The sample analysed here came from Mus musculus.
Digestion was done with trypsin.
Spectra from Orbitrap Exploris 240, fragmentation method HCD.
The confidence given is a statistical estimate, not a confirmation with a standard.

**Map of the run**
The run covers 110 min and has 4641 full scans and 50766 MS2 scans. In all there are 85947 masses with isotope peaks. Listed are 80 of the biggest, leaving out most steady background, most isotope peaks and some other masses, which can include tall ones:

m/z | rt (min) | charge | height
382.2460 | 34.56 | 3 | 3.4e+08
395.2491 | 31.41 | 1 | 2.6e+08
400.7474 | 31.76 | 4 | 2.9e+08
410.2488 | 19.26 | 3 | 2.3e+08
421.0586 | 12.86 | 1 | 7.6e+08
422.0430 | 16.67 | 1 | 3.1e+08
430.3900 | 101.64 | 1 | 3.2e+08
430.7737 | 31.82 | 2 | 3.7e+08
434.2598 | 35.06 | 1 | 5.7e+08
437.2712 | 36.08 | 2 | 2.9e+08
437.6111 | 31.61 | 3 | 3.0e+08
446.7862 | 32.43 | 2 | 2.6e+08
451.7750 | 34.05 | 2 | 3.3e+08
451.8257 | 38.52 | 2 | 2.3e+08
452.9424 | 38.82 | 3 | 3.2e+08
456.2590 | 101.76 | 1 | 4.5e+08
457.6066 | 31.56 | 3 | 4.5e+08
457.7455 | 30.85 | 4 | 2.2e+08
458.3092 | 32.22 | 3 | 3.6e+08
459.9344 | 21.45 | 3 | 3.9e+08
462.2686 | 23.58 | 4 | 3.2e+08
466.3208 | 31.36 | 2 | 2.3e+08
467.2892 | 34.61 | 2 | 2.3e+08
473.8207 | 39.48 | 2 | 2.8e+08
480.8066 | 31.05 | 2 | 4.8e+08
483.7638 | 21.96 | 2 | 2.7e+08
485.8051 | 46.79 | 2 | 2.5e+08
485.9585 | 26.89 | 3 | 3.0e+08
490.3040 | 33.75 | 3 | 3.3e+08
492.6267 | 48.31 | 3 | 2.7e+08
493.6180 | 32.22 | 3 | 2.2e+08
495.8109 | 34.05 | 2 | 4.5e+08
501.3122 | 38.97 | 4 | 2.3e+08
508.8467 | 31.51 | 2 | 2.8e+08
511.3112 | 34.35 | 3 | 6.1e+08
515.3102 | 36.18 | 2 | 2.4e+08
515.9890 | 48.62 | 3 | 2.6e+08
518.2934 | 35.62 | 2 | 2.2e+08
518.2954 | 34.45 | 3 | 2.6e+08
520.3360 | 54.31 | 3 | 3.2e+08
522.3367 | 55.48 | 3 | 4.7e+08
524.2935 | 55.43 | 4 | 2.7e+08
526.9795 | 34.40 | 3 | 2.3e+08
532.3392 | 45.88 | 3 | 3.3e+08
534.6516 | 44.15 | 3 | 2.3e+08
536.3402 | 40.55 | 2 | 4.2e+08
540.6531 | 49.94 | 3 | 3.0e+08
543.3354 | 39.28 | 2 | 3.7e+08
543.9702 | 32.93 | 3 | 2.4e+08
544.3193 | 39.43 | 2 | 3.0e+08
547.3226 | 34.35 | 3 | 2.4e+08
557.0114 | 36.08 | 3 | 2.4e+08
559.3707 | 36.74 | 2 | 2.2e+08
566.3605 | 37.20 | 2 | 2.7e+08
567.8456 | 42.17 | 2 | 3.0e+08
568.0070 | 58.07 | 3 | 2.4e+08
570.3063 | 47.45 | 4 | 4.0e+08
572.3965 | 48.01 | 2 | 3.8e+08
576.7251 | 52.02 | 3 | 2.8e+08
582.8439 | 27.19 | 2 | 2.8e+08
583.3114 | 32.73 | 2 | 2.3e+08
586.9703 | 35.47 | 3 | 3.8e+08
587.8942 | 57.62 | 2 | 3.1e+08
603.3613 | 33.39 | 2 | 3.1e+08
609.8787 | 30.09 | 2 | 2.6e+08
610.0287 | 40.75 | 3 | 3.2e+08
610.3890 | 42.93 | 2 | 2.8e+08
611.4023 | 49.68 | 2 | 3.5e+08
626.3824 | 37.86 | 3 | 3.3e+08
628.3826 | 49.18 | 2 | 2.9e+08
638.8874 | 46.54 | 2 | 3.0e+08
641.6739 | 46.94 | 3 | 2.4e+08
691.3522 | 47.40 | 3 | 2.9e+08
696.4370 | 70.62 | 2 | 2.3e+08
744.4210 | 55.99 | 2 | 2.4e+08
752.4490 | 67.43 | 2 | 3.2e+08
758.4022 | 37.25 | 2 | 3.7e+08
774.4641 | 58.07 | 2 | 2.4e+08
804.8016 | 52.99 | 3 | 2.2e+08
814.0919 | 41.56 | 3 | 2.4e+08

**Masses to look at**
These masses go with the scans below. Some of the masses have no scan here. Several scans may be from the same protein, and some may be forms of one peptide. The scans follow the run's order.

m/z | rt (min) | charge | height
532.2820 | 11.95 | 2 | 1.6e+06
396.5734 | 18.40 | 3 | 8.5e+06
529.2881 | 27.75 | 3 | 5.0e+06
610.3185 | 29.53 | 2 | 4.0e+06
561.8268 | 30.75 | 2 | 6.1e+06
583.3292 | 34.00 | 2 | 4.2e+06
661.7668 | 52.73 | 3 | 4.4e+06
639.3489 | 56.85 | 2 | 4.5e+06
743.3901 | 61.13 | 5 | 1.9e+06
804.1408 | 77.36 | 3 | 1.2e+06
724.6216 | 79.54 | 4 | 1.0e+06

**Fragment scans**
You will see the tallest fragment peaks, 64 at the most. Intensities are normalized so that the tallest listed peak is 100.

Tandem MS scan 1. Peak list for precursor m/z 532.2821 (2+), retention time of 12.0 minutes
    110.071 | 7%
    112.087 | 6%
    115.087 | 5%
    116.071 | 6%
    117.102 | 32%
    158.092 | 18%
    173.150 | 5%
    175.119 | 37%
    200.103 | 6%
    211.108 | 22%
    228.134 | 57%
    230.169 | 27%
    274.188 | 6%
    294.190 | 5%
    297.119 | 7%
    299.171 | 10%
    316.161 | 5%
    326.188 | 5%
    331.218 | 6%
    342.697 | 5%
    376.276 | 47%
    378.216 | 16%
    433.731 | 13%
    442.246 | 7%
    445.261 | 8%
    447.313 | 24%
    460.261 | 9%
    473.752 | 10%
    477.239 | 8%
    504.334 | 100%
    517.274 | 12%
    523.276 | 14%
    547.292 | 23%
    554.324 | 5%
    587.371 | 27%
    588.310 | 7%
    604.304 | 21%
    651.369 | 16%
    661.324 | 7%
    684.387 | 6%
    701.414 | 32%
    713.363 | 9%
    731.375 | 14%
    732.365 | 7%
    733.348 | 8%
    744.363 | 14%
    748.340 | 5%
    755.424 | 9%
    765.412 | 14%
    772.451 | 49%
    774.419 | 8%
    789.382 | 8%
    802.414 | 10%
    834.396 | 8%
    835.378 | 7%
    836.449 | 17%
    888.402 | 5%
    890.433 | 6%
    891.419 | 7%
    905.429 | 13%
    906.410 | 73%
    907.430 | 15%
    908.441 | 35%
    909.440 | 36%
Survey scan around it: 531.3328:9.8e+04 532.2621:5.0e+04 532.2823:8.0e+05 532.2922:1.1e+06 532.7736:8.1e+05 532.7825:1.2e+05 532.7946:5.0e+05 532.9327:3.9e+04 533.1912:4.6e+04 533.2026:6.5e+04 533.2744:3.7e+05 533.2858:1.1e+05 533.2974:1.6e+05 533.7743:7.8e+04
Peak assignments: 175.119 (y(1)), 517.274 (y(5)), 604.304 (y(6)), 733.348 (y(7)), 331.218 (b(1)), 460.261 (b(2)), 547.292 (b(3)), 731.375 (b(5)), 802.414 (b(6)), 158.092 (y(1)-NH3), 316.161 (y(3)-NH3), 442.246 (b(2)-H2O), 713.363 (b(5)-H2O), 774.419 (a(6)), 523.276 (p-H2O^2), 112.087 (imm. R-NH3), 230.169 (tag ion)
Assignment: [+229.1629]-TESPSASR [confident]

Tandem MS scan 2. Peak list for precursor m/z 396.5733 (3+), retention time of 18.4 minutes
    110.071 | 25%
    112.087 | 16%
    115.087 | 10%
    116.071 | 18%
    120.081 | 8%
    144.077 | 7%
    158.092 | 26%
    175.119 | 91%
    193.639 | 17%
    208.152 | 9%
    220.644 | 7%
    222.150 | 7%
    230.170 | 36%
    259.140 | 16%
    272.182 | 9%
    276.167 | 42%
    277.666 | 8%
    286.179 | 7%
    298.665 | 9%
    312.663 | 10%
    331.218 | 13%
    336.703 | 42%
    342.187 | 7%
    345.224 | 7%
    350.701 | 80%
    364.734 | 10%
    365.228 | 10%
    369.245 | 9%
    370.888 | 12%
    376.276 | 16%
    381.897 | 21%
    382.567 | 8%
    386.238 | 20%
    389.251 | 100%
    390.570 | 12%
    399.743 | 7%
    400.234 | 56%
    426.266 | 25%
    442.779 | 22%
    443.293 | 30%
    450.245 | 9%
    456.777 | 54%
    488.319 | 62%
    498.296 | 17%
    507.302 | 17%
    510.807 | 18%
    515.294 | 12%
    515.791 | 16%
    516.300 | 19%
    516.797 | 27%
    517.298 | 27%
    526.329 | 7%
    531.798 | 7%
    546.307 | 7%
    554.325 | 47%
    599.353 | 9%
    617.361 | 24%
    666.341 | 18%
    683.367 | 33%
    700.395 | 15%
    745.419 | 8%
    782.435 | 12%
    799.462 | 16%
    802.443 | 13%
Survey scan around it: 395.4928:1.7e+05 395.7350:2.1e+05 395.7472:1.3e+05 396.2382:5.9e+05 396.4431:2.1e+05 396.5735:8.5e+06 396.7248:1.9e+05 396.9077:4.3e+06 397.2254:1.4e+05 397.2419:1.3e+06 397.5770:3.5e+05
Peak assignments: 175.119 (y(1)), 276.167 (y(2)), 389.251 (y(3)), 488.319 (y(4)), 617.361 (y(5)), 745.419 (y(6)), 802.443 (y(7)), 193.639 (b(1)^2), 443.293 (b(2)), 222.150 (b(2)^2), 286.179 (b(3)^2), 700.395 (b(4)), 350.701 (b(4)^2), 799.462 (b(5)), 400.234 (b(5)^2), 456.777 (b(6)^2), 507.302 (b(7)^2), 158.092 (y(1)-NH3), 259.140 (y(2)-NH3), 599.353 (y(5)-H2O), 426.266 (b(2)-NH3), 554.325 (b(3)-NH3), 277.666 (b(3)-NH3^2), 683.367 (b(4)-NH3), 342.187 (b(4)-NH3^2), 782.435 (b(5)-NH3), 498.296 (b(7)-H2O^2), 390.570 (p-H2O^3), 112.087 (imm. R-NH3), 230.170 (tag ion)
Assignment: [+229.1629]-RGQEVLTR [confident]

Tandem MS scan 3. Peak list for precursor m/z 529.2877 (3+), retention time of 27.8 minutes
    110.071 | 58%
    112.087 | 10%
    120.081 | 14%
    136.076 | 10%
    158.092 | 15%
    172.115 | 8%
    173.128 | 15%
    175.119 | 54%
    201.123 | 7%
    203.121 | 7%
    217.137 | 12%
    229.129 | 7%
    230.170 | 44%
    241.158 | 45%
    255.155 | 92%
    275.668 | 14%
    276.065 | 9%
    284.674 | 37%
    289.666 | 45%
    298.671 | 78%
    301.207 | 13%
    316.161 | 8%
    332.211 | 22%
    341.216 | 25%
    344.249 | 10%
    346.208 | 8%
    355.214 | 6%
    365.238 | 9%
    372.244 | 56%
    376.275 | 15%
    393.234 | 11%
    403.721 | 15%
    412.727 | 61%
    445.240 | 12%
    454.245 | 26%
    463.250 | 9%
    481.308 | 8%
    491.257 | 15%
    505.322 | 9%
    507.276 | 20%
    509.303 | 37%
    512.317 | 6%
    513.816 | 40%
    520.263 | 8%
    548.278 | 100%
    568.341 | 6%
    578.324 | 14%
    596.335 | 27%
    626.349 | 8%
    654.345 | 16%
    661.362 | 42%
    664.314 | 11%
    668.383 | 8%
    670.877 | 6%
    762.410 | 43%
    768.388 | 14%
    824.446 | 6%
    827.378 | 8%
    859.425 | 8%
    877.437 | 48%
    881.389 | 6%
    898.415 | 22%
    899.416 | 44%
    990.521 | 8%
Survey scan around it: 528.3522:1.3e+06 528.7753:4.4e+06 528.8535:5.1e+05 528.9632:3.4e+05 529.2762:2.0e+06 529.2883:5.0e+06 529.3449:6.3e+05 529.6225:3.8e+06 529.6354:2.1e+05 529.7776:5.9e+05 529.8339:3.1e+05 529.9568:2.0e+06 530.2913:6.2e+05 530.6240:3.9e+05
Peak assignments: 175.119 (y(1)), 491.257 (y(5)), 548.278 (y(6)), 661.362 (y(7)), 762.410 (y(8)), 877.437 (y(9)), 990.521 (y(10)), 301.207 (b(1)), 372.244 (b(2)), 509.303 (b(3)), 255.155 (b(3)^2), 596.335 (b(4)), 298.671 (b(4)^2), 355.214 (b(5)^2), 824.446 (b(6)), 412.727 (b(6)^2), 463.250 (b(7)^2), 158.092 (y(1)-NH3), 229.129 (y(2)-NH3), 316.161 (y(3)-NH3), 859.425 (y(9)-H2O), 578.324 (b(4)-H2O), 289.666 (b(4)-H2O^2), 346.208 (b(5)-H2O^2), 403.721 (b(6)-H2O^2), 454.245 (b(7)-H2O^2), 344.249 (a(2)), 481.308 (a(3)), 568.341 (a(4)), 173.128 (int(SI-CO)), 201.123 (int(SI)), 110.071 (imm. H), 112.087 (imm. R-NH3), 230.170 (tag ion)
Assignment: [+229.1629]-AAHSIDTLGSASAR [confident]

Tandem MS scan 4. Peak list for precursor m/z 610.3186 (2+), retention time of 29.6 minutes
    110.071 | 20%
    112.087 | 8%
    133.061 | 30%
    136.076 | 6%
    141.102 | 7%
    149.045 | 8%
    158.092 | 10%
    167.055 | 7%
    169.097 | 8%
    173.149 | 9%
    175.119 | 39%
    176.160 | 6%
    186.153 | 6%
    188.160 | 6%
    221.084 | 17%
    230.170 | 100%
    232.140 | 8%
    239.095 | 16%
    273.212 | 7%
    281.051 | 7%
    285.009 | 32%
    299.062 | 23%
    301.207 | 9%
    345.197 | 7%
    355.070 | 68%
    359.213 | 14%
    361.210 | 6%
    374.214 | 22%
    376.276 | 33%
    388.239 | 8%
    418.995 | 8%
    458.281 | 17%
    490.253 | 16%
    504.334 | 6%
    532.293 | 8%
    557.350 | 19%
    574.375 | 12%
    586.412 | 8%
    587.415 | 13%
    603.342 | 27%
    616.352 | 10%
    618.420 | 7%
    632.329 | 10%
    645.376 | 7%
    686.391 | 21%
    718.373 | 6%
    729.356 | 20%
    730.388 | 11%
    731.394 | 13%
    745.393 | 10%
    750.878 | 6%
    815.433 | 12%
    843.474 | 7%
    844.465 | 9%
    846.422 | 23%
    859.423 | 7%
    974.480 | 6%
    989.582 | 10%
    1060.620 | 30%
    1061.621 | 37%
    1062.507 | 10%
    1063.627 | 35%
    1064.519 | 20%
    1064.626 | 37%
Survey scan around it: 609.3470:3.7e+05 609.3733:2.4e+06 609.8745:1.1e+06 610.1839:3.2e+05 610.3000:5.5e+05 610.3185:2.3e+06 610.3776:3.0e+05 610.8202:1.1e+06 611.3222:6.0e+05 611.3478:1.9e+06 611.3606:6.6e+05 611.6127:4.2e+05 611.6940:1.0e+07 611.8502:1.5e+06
Peak assignments: 175.119 (y(1)), 374.214 (y(3)), 730.388 (y(6)), 859.423 (y(7)), 361.210 (b(1)), 490.253 (b(2)), 603.342 (b(3)), 731.394 (b(4)), 846.422 (b(5)), 974.480 (b(6)), 158.092 (y(1)-NH3), 112.087 (imm. R-NH3), 230.170 (tag ion)
Assignment: [+229.1629]-MELQDQAR [confident]

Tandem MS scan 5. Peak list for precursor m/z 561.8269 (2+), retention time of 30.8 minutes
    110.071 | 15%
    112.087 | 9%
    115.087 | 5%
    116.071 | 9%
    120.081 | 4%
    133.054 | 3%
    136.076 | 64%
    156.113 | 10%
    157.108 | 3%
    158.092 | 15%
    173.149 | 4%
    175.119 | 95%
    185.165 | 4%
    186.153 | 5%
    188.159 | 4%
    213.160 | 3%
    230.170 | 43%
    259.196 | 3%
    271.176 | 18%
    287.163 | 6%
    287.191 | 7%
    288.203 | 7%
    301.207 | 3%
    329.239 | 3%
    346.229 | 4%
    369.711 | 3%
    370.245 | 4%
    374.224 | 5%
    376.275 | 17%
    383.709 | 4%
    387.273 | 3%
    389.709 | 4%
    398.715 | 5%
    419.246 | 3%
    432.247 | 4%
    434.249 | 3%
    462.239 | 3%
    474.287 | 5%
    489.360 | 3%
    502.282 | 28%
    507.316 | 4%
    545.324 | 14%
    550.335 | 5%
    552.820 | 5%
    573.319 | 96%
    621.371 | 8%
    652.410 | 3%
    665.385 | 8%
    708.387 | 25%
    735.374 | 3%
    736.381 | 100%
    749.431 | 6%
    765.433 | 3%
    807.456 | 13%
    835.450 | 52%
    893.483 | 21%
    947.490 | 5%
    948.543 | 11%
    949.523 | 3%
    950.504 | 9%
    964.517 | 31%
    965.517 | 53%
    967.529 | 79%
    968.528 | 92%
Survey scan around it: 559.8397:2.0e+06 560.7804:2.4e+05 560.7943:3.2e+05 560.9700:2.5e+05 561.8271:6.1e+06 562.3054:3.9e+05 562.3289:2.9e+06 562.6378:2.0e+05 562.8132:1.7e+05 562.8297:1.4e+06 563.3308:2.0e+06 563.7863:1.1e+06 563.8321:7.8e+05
Peak assignments: 175.119 (y(1)), 288.203 (y(2)), 387.273 (y(3)), 550.335 (y(4)), 621.371 (y(5)), 749.431 (y(6)), 287.191 (b(1)), 374.224 (b(2)), 502.282 (b(3)), 573.319 (b(4)), 736.381 (b(5)), 835.450 (b(6)), 948.543 (b(7)), 157.108 (y(1)-H2O), 158.092 (y(1)-NH3), 271.176 (y(2)-NH3), 370.245 (y(3)-NH3), 259.196 (a(1)), 346.229 (a(2)), 474.287 (a(3)), 545.324 (a(4)), 708.387 (a(5)), 807.456 (a(6)), 552.820 (p-H2O^2), 185.165 (int(VL-CO)), 213.160 (int(VL)), 112.087 (imm. R-NH3), 136.076 (imm. Y), 230.170 (tag ion)
Assignment: [+229.1629]-GSQAYVLR [confident]

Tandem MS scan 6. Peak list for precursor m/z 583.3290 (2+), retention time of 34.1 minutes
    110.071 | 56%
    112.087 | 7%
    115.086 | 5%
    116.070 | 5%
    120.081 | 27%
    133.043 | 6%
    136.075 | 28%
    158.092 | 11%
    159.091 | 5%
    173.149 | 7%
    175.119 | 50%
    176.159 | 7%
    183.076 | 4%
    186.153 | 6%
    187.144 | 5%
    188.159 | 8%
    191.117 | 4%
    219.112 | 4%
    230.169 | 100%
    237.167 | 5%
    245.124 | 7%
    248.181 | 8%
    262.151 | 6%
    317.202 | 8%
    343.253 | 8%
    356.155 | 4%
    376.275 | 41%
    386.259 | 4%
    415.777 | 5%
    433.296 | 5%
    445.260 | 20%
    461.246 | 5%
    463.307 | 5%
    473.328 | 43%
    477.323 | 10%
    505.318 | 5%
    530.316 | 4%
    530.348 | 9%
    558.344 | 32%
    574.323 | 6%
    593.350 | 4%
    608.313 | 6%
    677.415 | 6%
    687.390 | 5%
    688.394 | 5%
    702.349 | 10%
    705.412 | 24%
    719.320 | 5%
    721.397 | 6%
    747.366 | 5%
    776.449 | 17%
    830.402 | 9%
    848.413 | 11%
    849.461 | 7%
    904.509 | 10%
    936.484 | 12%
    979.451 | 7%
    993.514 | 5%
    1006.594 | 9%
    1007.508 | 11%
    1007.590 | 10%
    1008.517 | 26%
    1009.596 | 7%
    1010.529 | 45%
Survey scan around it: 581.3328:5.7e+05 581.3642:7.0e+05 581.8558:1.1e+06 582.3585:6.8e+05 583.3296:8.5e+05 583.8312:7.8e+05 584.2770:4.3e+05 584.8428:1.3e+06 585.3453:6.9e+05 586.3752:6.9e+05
Peak assignments: 175.119 (y(1)), 262.151 (y(2)), 461.246 (y(4)), 608.313 (y(5)), 721.397 (y(6)), 849.461 (y(7)), 317.202 (b(1)), 445.260 (b(2)), 558.344 (b(3)), 705.412 (b(4)), 776.449 (b(5)), 904.509 (b(6)), 158.092 (y(1)-NH3), 245.124 (y(2)-NH3), 530.348 (a(3)), 677.415 (a(4)), 574.323 (p-H2O^2), 112.087 (imm. R-NH3), 120.081 (imm. F), 230.169 (tag ion)
Assignment: [+229.1629]-SQLFAQSR [confident]

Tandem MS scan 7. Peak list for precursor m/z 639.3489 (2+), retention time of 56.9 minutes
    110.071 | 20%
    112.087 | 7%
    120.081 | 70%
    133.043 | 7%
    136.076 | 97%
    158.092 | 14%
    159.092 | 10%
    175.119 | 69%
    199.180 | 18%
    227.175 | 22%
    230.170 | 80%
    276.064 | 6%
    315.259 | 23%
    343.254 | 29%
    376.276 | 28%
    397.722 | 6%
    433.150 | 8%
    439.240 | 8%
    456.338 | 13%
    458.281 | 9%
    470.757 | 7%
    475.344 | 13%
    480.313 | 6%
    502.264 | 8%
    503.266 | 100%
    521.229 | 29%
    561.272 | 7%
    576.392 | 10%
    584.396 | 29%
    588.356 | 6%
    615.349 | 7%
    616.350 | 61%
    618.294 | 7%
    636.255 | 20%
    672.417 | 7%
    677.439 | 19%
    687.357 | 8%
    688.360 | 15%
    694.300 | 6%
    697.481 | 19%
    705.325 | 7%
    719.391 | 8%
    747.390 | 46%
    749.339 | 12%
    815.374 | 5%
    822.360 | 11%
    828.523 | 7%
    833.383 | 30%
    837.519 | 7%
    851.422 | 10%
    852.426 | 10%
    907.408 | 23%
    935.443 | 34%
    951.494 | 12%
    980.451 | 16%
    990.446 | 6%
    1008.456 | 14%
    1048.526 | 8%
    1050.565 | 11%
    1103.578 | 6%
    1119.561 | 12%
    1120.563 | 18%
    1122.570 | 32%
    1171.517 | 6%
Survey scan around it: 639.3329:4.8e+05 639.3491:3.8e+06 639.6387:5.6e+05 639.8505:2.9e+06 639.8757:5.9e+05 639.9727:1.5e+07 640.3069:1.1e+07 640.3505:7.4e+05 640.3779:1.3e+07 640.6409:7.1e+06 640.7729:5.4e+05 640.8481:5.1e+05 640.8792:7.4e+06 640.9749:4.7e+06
Peak assignments: 175.119 (y(1)), 694.300 (y(5)), 822.360 (y(6)), 935.443 (y(7)), 343.254 (b(1)), 456.338 (b(2)), 584.396 (b(3)), 697.481 (b(4)), 828.523 (b(5)), 1103.578 (b(7)), 158.092 (y(1)-NH3), 433.150 (y(3)-NH3), 315.259 (a(1)), 112.087 (imm. R-NH3), 133.043 (imm. C(cam)), 230.170 (tag ion)
Assignment: [+229.1629]-ILQIMC[+57.0215]DR [confident]
Likely also present: [+229.1629]-GTDIMYTGTLDC[+57.0215]WR, charge 3, m/z 639.97; its peaks: 503.266 (b(3)), 521.229 (y(3)), 616.350 (b(4)), 636.255 (y(4)), 747.390 (b(5)), 749.339 (y(5)), 907.408 (y(7)), 1008.456 (y(8)), 1171.517 (y(9))

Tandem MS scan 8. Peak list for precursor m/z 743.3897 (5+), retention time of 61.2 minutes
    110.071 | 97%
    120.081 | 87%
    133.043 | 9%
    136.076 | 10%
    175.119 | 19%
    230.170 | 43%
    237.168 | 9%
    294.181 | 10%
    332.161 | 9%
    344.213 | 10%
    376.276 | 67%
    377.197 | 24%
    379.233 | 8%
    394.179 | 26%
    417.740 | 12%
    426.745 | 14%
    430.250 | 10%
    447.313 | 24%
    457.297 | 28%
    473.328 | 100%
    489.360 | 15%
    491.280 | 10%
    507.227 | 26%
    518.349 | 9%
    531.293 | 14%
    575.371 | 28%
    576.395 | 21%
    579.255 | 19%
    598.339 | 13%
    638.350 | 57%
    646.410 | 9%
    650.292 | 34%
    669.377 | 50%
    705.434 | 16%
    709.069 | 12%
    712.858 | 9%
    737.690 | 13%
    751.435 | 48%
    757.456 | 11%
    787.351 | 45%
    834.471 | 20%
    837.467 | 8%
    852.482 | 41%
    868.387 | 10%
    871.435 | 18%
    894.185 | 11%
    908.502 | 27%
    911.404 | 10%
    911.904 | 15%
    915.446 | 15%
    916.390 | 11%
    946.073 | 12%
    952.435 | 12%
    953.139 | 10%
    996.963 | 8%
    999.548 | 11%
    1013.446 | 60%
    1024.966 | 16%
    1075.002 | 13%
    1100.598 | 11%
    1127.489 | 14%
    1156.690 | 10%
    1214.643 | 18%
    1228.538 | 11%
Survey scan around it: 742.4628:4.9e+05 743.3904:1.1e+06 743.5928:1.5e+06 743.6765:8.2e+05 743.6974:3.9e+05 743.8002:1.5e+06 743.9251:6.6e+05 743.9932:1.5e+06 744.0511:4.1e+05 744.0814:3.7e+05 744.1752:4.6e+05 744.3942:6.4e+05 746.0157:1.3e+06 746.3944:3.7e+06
Peak assignments: 376.276 (y(1)), 473.328 (y(2)), 237.168 (y(2)^2), 757.456 (y(4)), 379.233 (y(4)^2), 709.069 (y(14)^3), 344.213 (b(1)), 457.297 (b(2)), 669.377 (b(4)), 871.435 (b(6)), 915.446 (b(20)^3), 953.139 (b(21)^3), 110.071 (imm. H), 120.081 (imm. F), 133.043 (imm. C(cam)), 230.170 (tag ion)
Assignment: [+229.1629]-NLPDSDSEEC[+57.0215]LVHGDFK[+229.1629]LDNIVFHPK[+229.1629] [probable]
Likely also present: [+229.1629]-GFGFITFTNPEHASDAMR, charge 3, m/z 743.03; its peaks: 175.119 (y(1)), 377.197 (y(3)), 491.280 (b(3)), 579.255 (y(5)), 638.350 (b(4)), 650.292 (y(6)), 751.435 (b(5)), 787.351 (y(7)), 852.482 (b(6)), 916.390 (y(8)), 999.548 (b(7)), 1013.446 (y(9)), 1100.598 (b(8)), 1127.489 (y(10)), 1214.643 (b(9)), 1228.538 (y(11))

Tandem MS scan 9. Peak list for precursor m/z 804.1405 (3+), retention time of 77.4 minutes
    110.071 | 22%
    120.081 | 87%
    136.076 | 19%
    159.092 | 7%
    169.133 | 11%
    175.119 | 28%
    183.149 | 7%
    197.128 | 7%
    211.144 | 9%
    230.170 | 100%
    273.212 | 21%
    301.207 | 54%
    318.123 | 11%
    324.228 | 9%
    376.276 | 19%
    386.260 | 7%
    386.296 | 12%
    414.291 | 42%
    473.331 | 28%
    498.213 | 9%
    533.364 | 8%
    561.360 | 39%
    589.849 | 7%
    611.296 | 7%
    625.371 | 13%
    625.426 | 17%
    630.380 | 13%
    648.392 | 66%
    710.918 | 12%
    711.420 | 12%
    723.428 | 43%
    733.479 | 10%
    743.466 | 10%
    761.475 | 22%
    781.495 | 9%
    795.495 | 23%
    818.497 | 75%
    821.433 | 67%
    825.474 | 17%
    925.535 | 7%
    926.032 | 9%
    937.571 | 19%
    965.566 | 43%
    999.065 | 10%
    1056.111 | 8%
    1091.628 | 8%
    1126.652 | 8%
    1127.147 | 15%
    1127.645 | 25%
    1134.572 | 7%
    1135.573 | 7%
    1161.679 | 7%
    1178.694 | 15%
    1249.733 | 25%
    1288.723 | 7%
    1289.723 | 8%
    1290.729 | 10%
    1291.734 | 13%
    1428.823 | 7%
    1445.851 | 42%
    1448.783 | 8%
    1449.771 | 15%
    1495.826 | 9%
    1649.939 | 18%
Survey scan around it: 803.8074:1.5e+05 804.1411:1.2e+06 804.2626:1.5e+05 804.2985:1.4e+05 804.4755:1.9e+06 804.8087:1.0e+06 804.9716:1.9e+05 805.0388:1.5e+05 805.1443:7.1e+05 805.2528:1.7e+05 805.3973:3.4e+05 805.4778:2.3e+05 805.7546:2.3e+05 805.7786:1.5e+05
Peak assignments: 175.119 (y(1)), 498.213 (y(3)), 611.296 (y(4)), 821.433 (y(6)), 1178.694 (y(7)), 589.849 (y(7)^2), 1249.733 (y(8)), 625.371 (y(8)^2), 1445.851 (y(10)), 723.428 (y(10)^2), 1649.939 (y(12)), 825.474 (y(12)^2), 925.535 (y(14)^2), 999.065 (y(15)^2), 301.207 (b(1)), 414.291 (b(2)), 561.360 (b(3)), 648.392 (b(4)), 761.475 (b(5)), 818.497 (b(6)), 965.566 (b(7)), 1161.679 (b(9)), 795.495 (b(11)^2), 318.123 (y(2)-NH3), 1428.823 (y(10)-NH3), 630.380 (b(4)-H2O), 743.466 (b(5)-H2O), 273.212 (a(1)), 386.296 (a(2)), 533.364 (a(3)), 733.479 (a(5)), 937.571 (a(7)), 169.133 (int(PV-CO)), 183.149 (int(PL-CO)), 197.128 (int(PV)), 211.144 (int(PL)), 324.228 (int(PLL)), 625.426 (int(PVAK[+229.1629])), 120.081 (imm. F), 136.076 (imm. Y), 230.170 (tag ion), 926.032 (y(14)^2 iso1)
Assignment: [+229.1629]-ALFSIGFPVAK[+229.1629]PLLYC[+57.0215]R [confident]

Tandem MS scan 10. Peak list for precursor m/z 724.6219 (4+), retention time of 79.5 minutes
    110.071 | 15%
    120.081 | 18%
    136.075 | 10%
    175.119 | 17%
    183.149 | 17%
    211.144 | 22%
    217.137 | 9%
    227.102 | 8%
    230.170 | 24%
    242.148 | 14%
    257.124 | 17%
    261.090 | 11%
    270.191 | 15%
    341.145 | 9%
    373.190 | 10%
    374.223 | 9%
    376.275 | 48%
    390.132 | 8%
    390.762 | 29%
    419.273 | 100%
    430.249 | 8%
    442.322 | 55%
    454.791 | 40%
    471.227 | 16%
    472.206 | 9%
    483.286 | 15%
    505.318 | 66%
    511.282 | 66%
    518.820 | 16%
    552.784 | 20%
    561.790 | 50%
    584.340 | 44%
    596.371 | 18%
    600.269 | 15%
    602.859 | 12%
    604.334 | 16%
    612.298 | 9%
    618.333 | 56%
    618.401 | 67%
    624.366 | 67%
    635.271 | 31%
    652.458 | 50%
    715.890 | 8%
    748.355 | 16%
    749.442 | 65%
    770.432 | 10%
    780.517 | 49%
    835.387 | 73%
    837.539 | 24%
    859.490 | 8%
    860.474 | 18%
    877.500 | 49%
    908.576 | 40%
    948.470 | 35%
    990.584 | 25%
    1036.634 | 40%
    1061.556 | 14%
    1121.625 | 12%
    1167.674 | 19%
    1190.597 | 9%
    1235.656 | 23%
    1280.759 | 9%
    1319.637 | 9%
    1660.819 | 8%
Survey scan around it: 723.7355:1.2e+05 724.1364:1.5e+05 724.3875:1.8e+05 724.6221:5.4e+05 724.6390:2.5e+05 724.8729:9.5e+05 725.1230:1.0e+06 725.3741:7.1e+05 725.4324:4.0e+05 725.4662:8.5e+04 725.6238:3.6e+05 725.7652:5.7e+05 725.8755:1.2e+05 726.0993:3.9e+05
Peak assignments: 175.119 (y(1)), 472.206 (y(3)), 635.271 (y(4)), 748.355 (y(5)), 835.387 (y(6)), 948.470 (y(7)), 1061.556 (y(8)), 1190.597 (y(9)), 1319.637 (y(10)), 1660.819 (y(13)), 374.223 (b(2)), 511.282 (b(3)), 624.366 (b(4)), 561.790 (b(9)^2), 1235.656 (b(10)), 618.333 (b(10)^2), 552.784 (b(9)-H2O^2), 483.286 (a(3)), 596.371 (a(4)), 341.145 (int(PEN)), 390.132 (int(MEE)), 471.227 (int(PLME)), 600.269 (int(PLMEE)), 612.298 (int(PENTGI)), 110.071 (imm. H), 136.075 (imm. Y), 230.170 (tag ion)
Assignment: [+229.1629]-GSHIPENTGIPLMEELISIYC[+57.0215]HR [confident]

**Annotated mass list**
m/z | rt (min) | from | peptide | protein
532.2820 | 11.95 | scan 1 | [+229.1629]-TESPSASR | Acad11
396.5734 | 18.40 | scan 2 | [+229.1629]-RGQEVLTR | Acad11
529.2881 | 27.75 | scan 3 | [+229.1629]-AAHSIDTLGSASAR | Acad11
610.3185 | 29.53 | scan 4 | [+229.1629]-MELQDQAR | Acad11
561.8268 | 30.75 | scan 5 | [+229.1629]-GSQAYVLR | Acad11
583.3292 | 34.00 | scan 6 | [+229.1629]-SQLFAQSR | Acad11
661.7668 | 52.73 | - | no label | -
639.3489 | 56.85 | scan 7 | [+229.1629]-ILQIMC[+57.0215]DR | Acad11
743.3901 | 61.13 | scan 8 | [+229.1629]-NLPDSDSEEC[+57.0215]LVHGDFK[+229.1629]LDNIVFHPK[+229.1629] | Acad11
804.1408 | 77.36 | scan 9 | [+229.1629]-ALFSIGFPVAK[+229.1629]PLLYC[+57.0215]R | Acad11
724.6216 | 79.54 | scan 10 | [+229.1629]-GSHIPENTGIPLMEELISIYC[+57.0215]HR | Acad11

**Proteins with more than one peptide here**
- Scans 1, 2, 3, 4, 5, 6, 7, 8, 9 and 10: 10 peptides of Acyl-CoA dehydrogenase family member 11 (Acad11, Q80XL6). These scans cover residues 61-68, 91-107, 206-231, 272-294, 369-384, 555-562, 645-652, 690-703 and 766-773 of its 779 residues.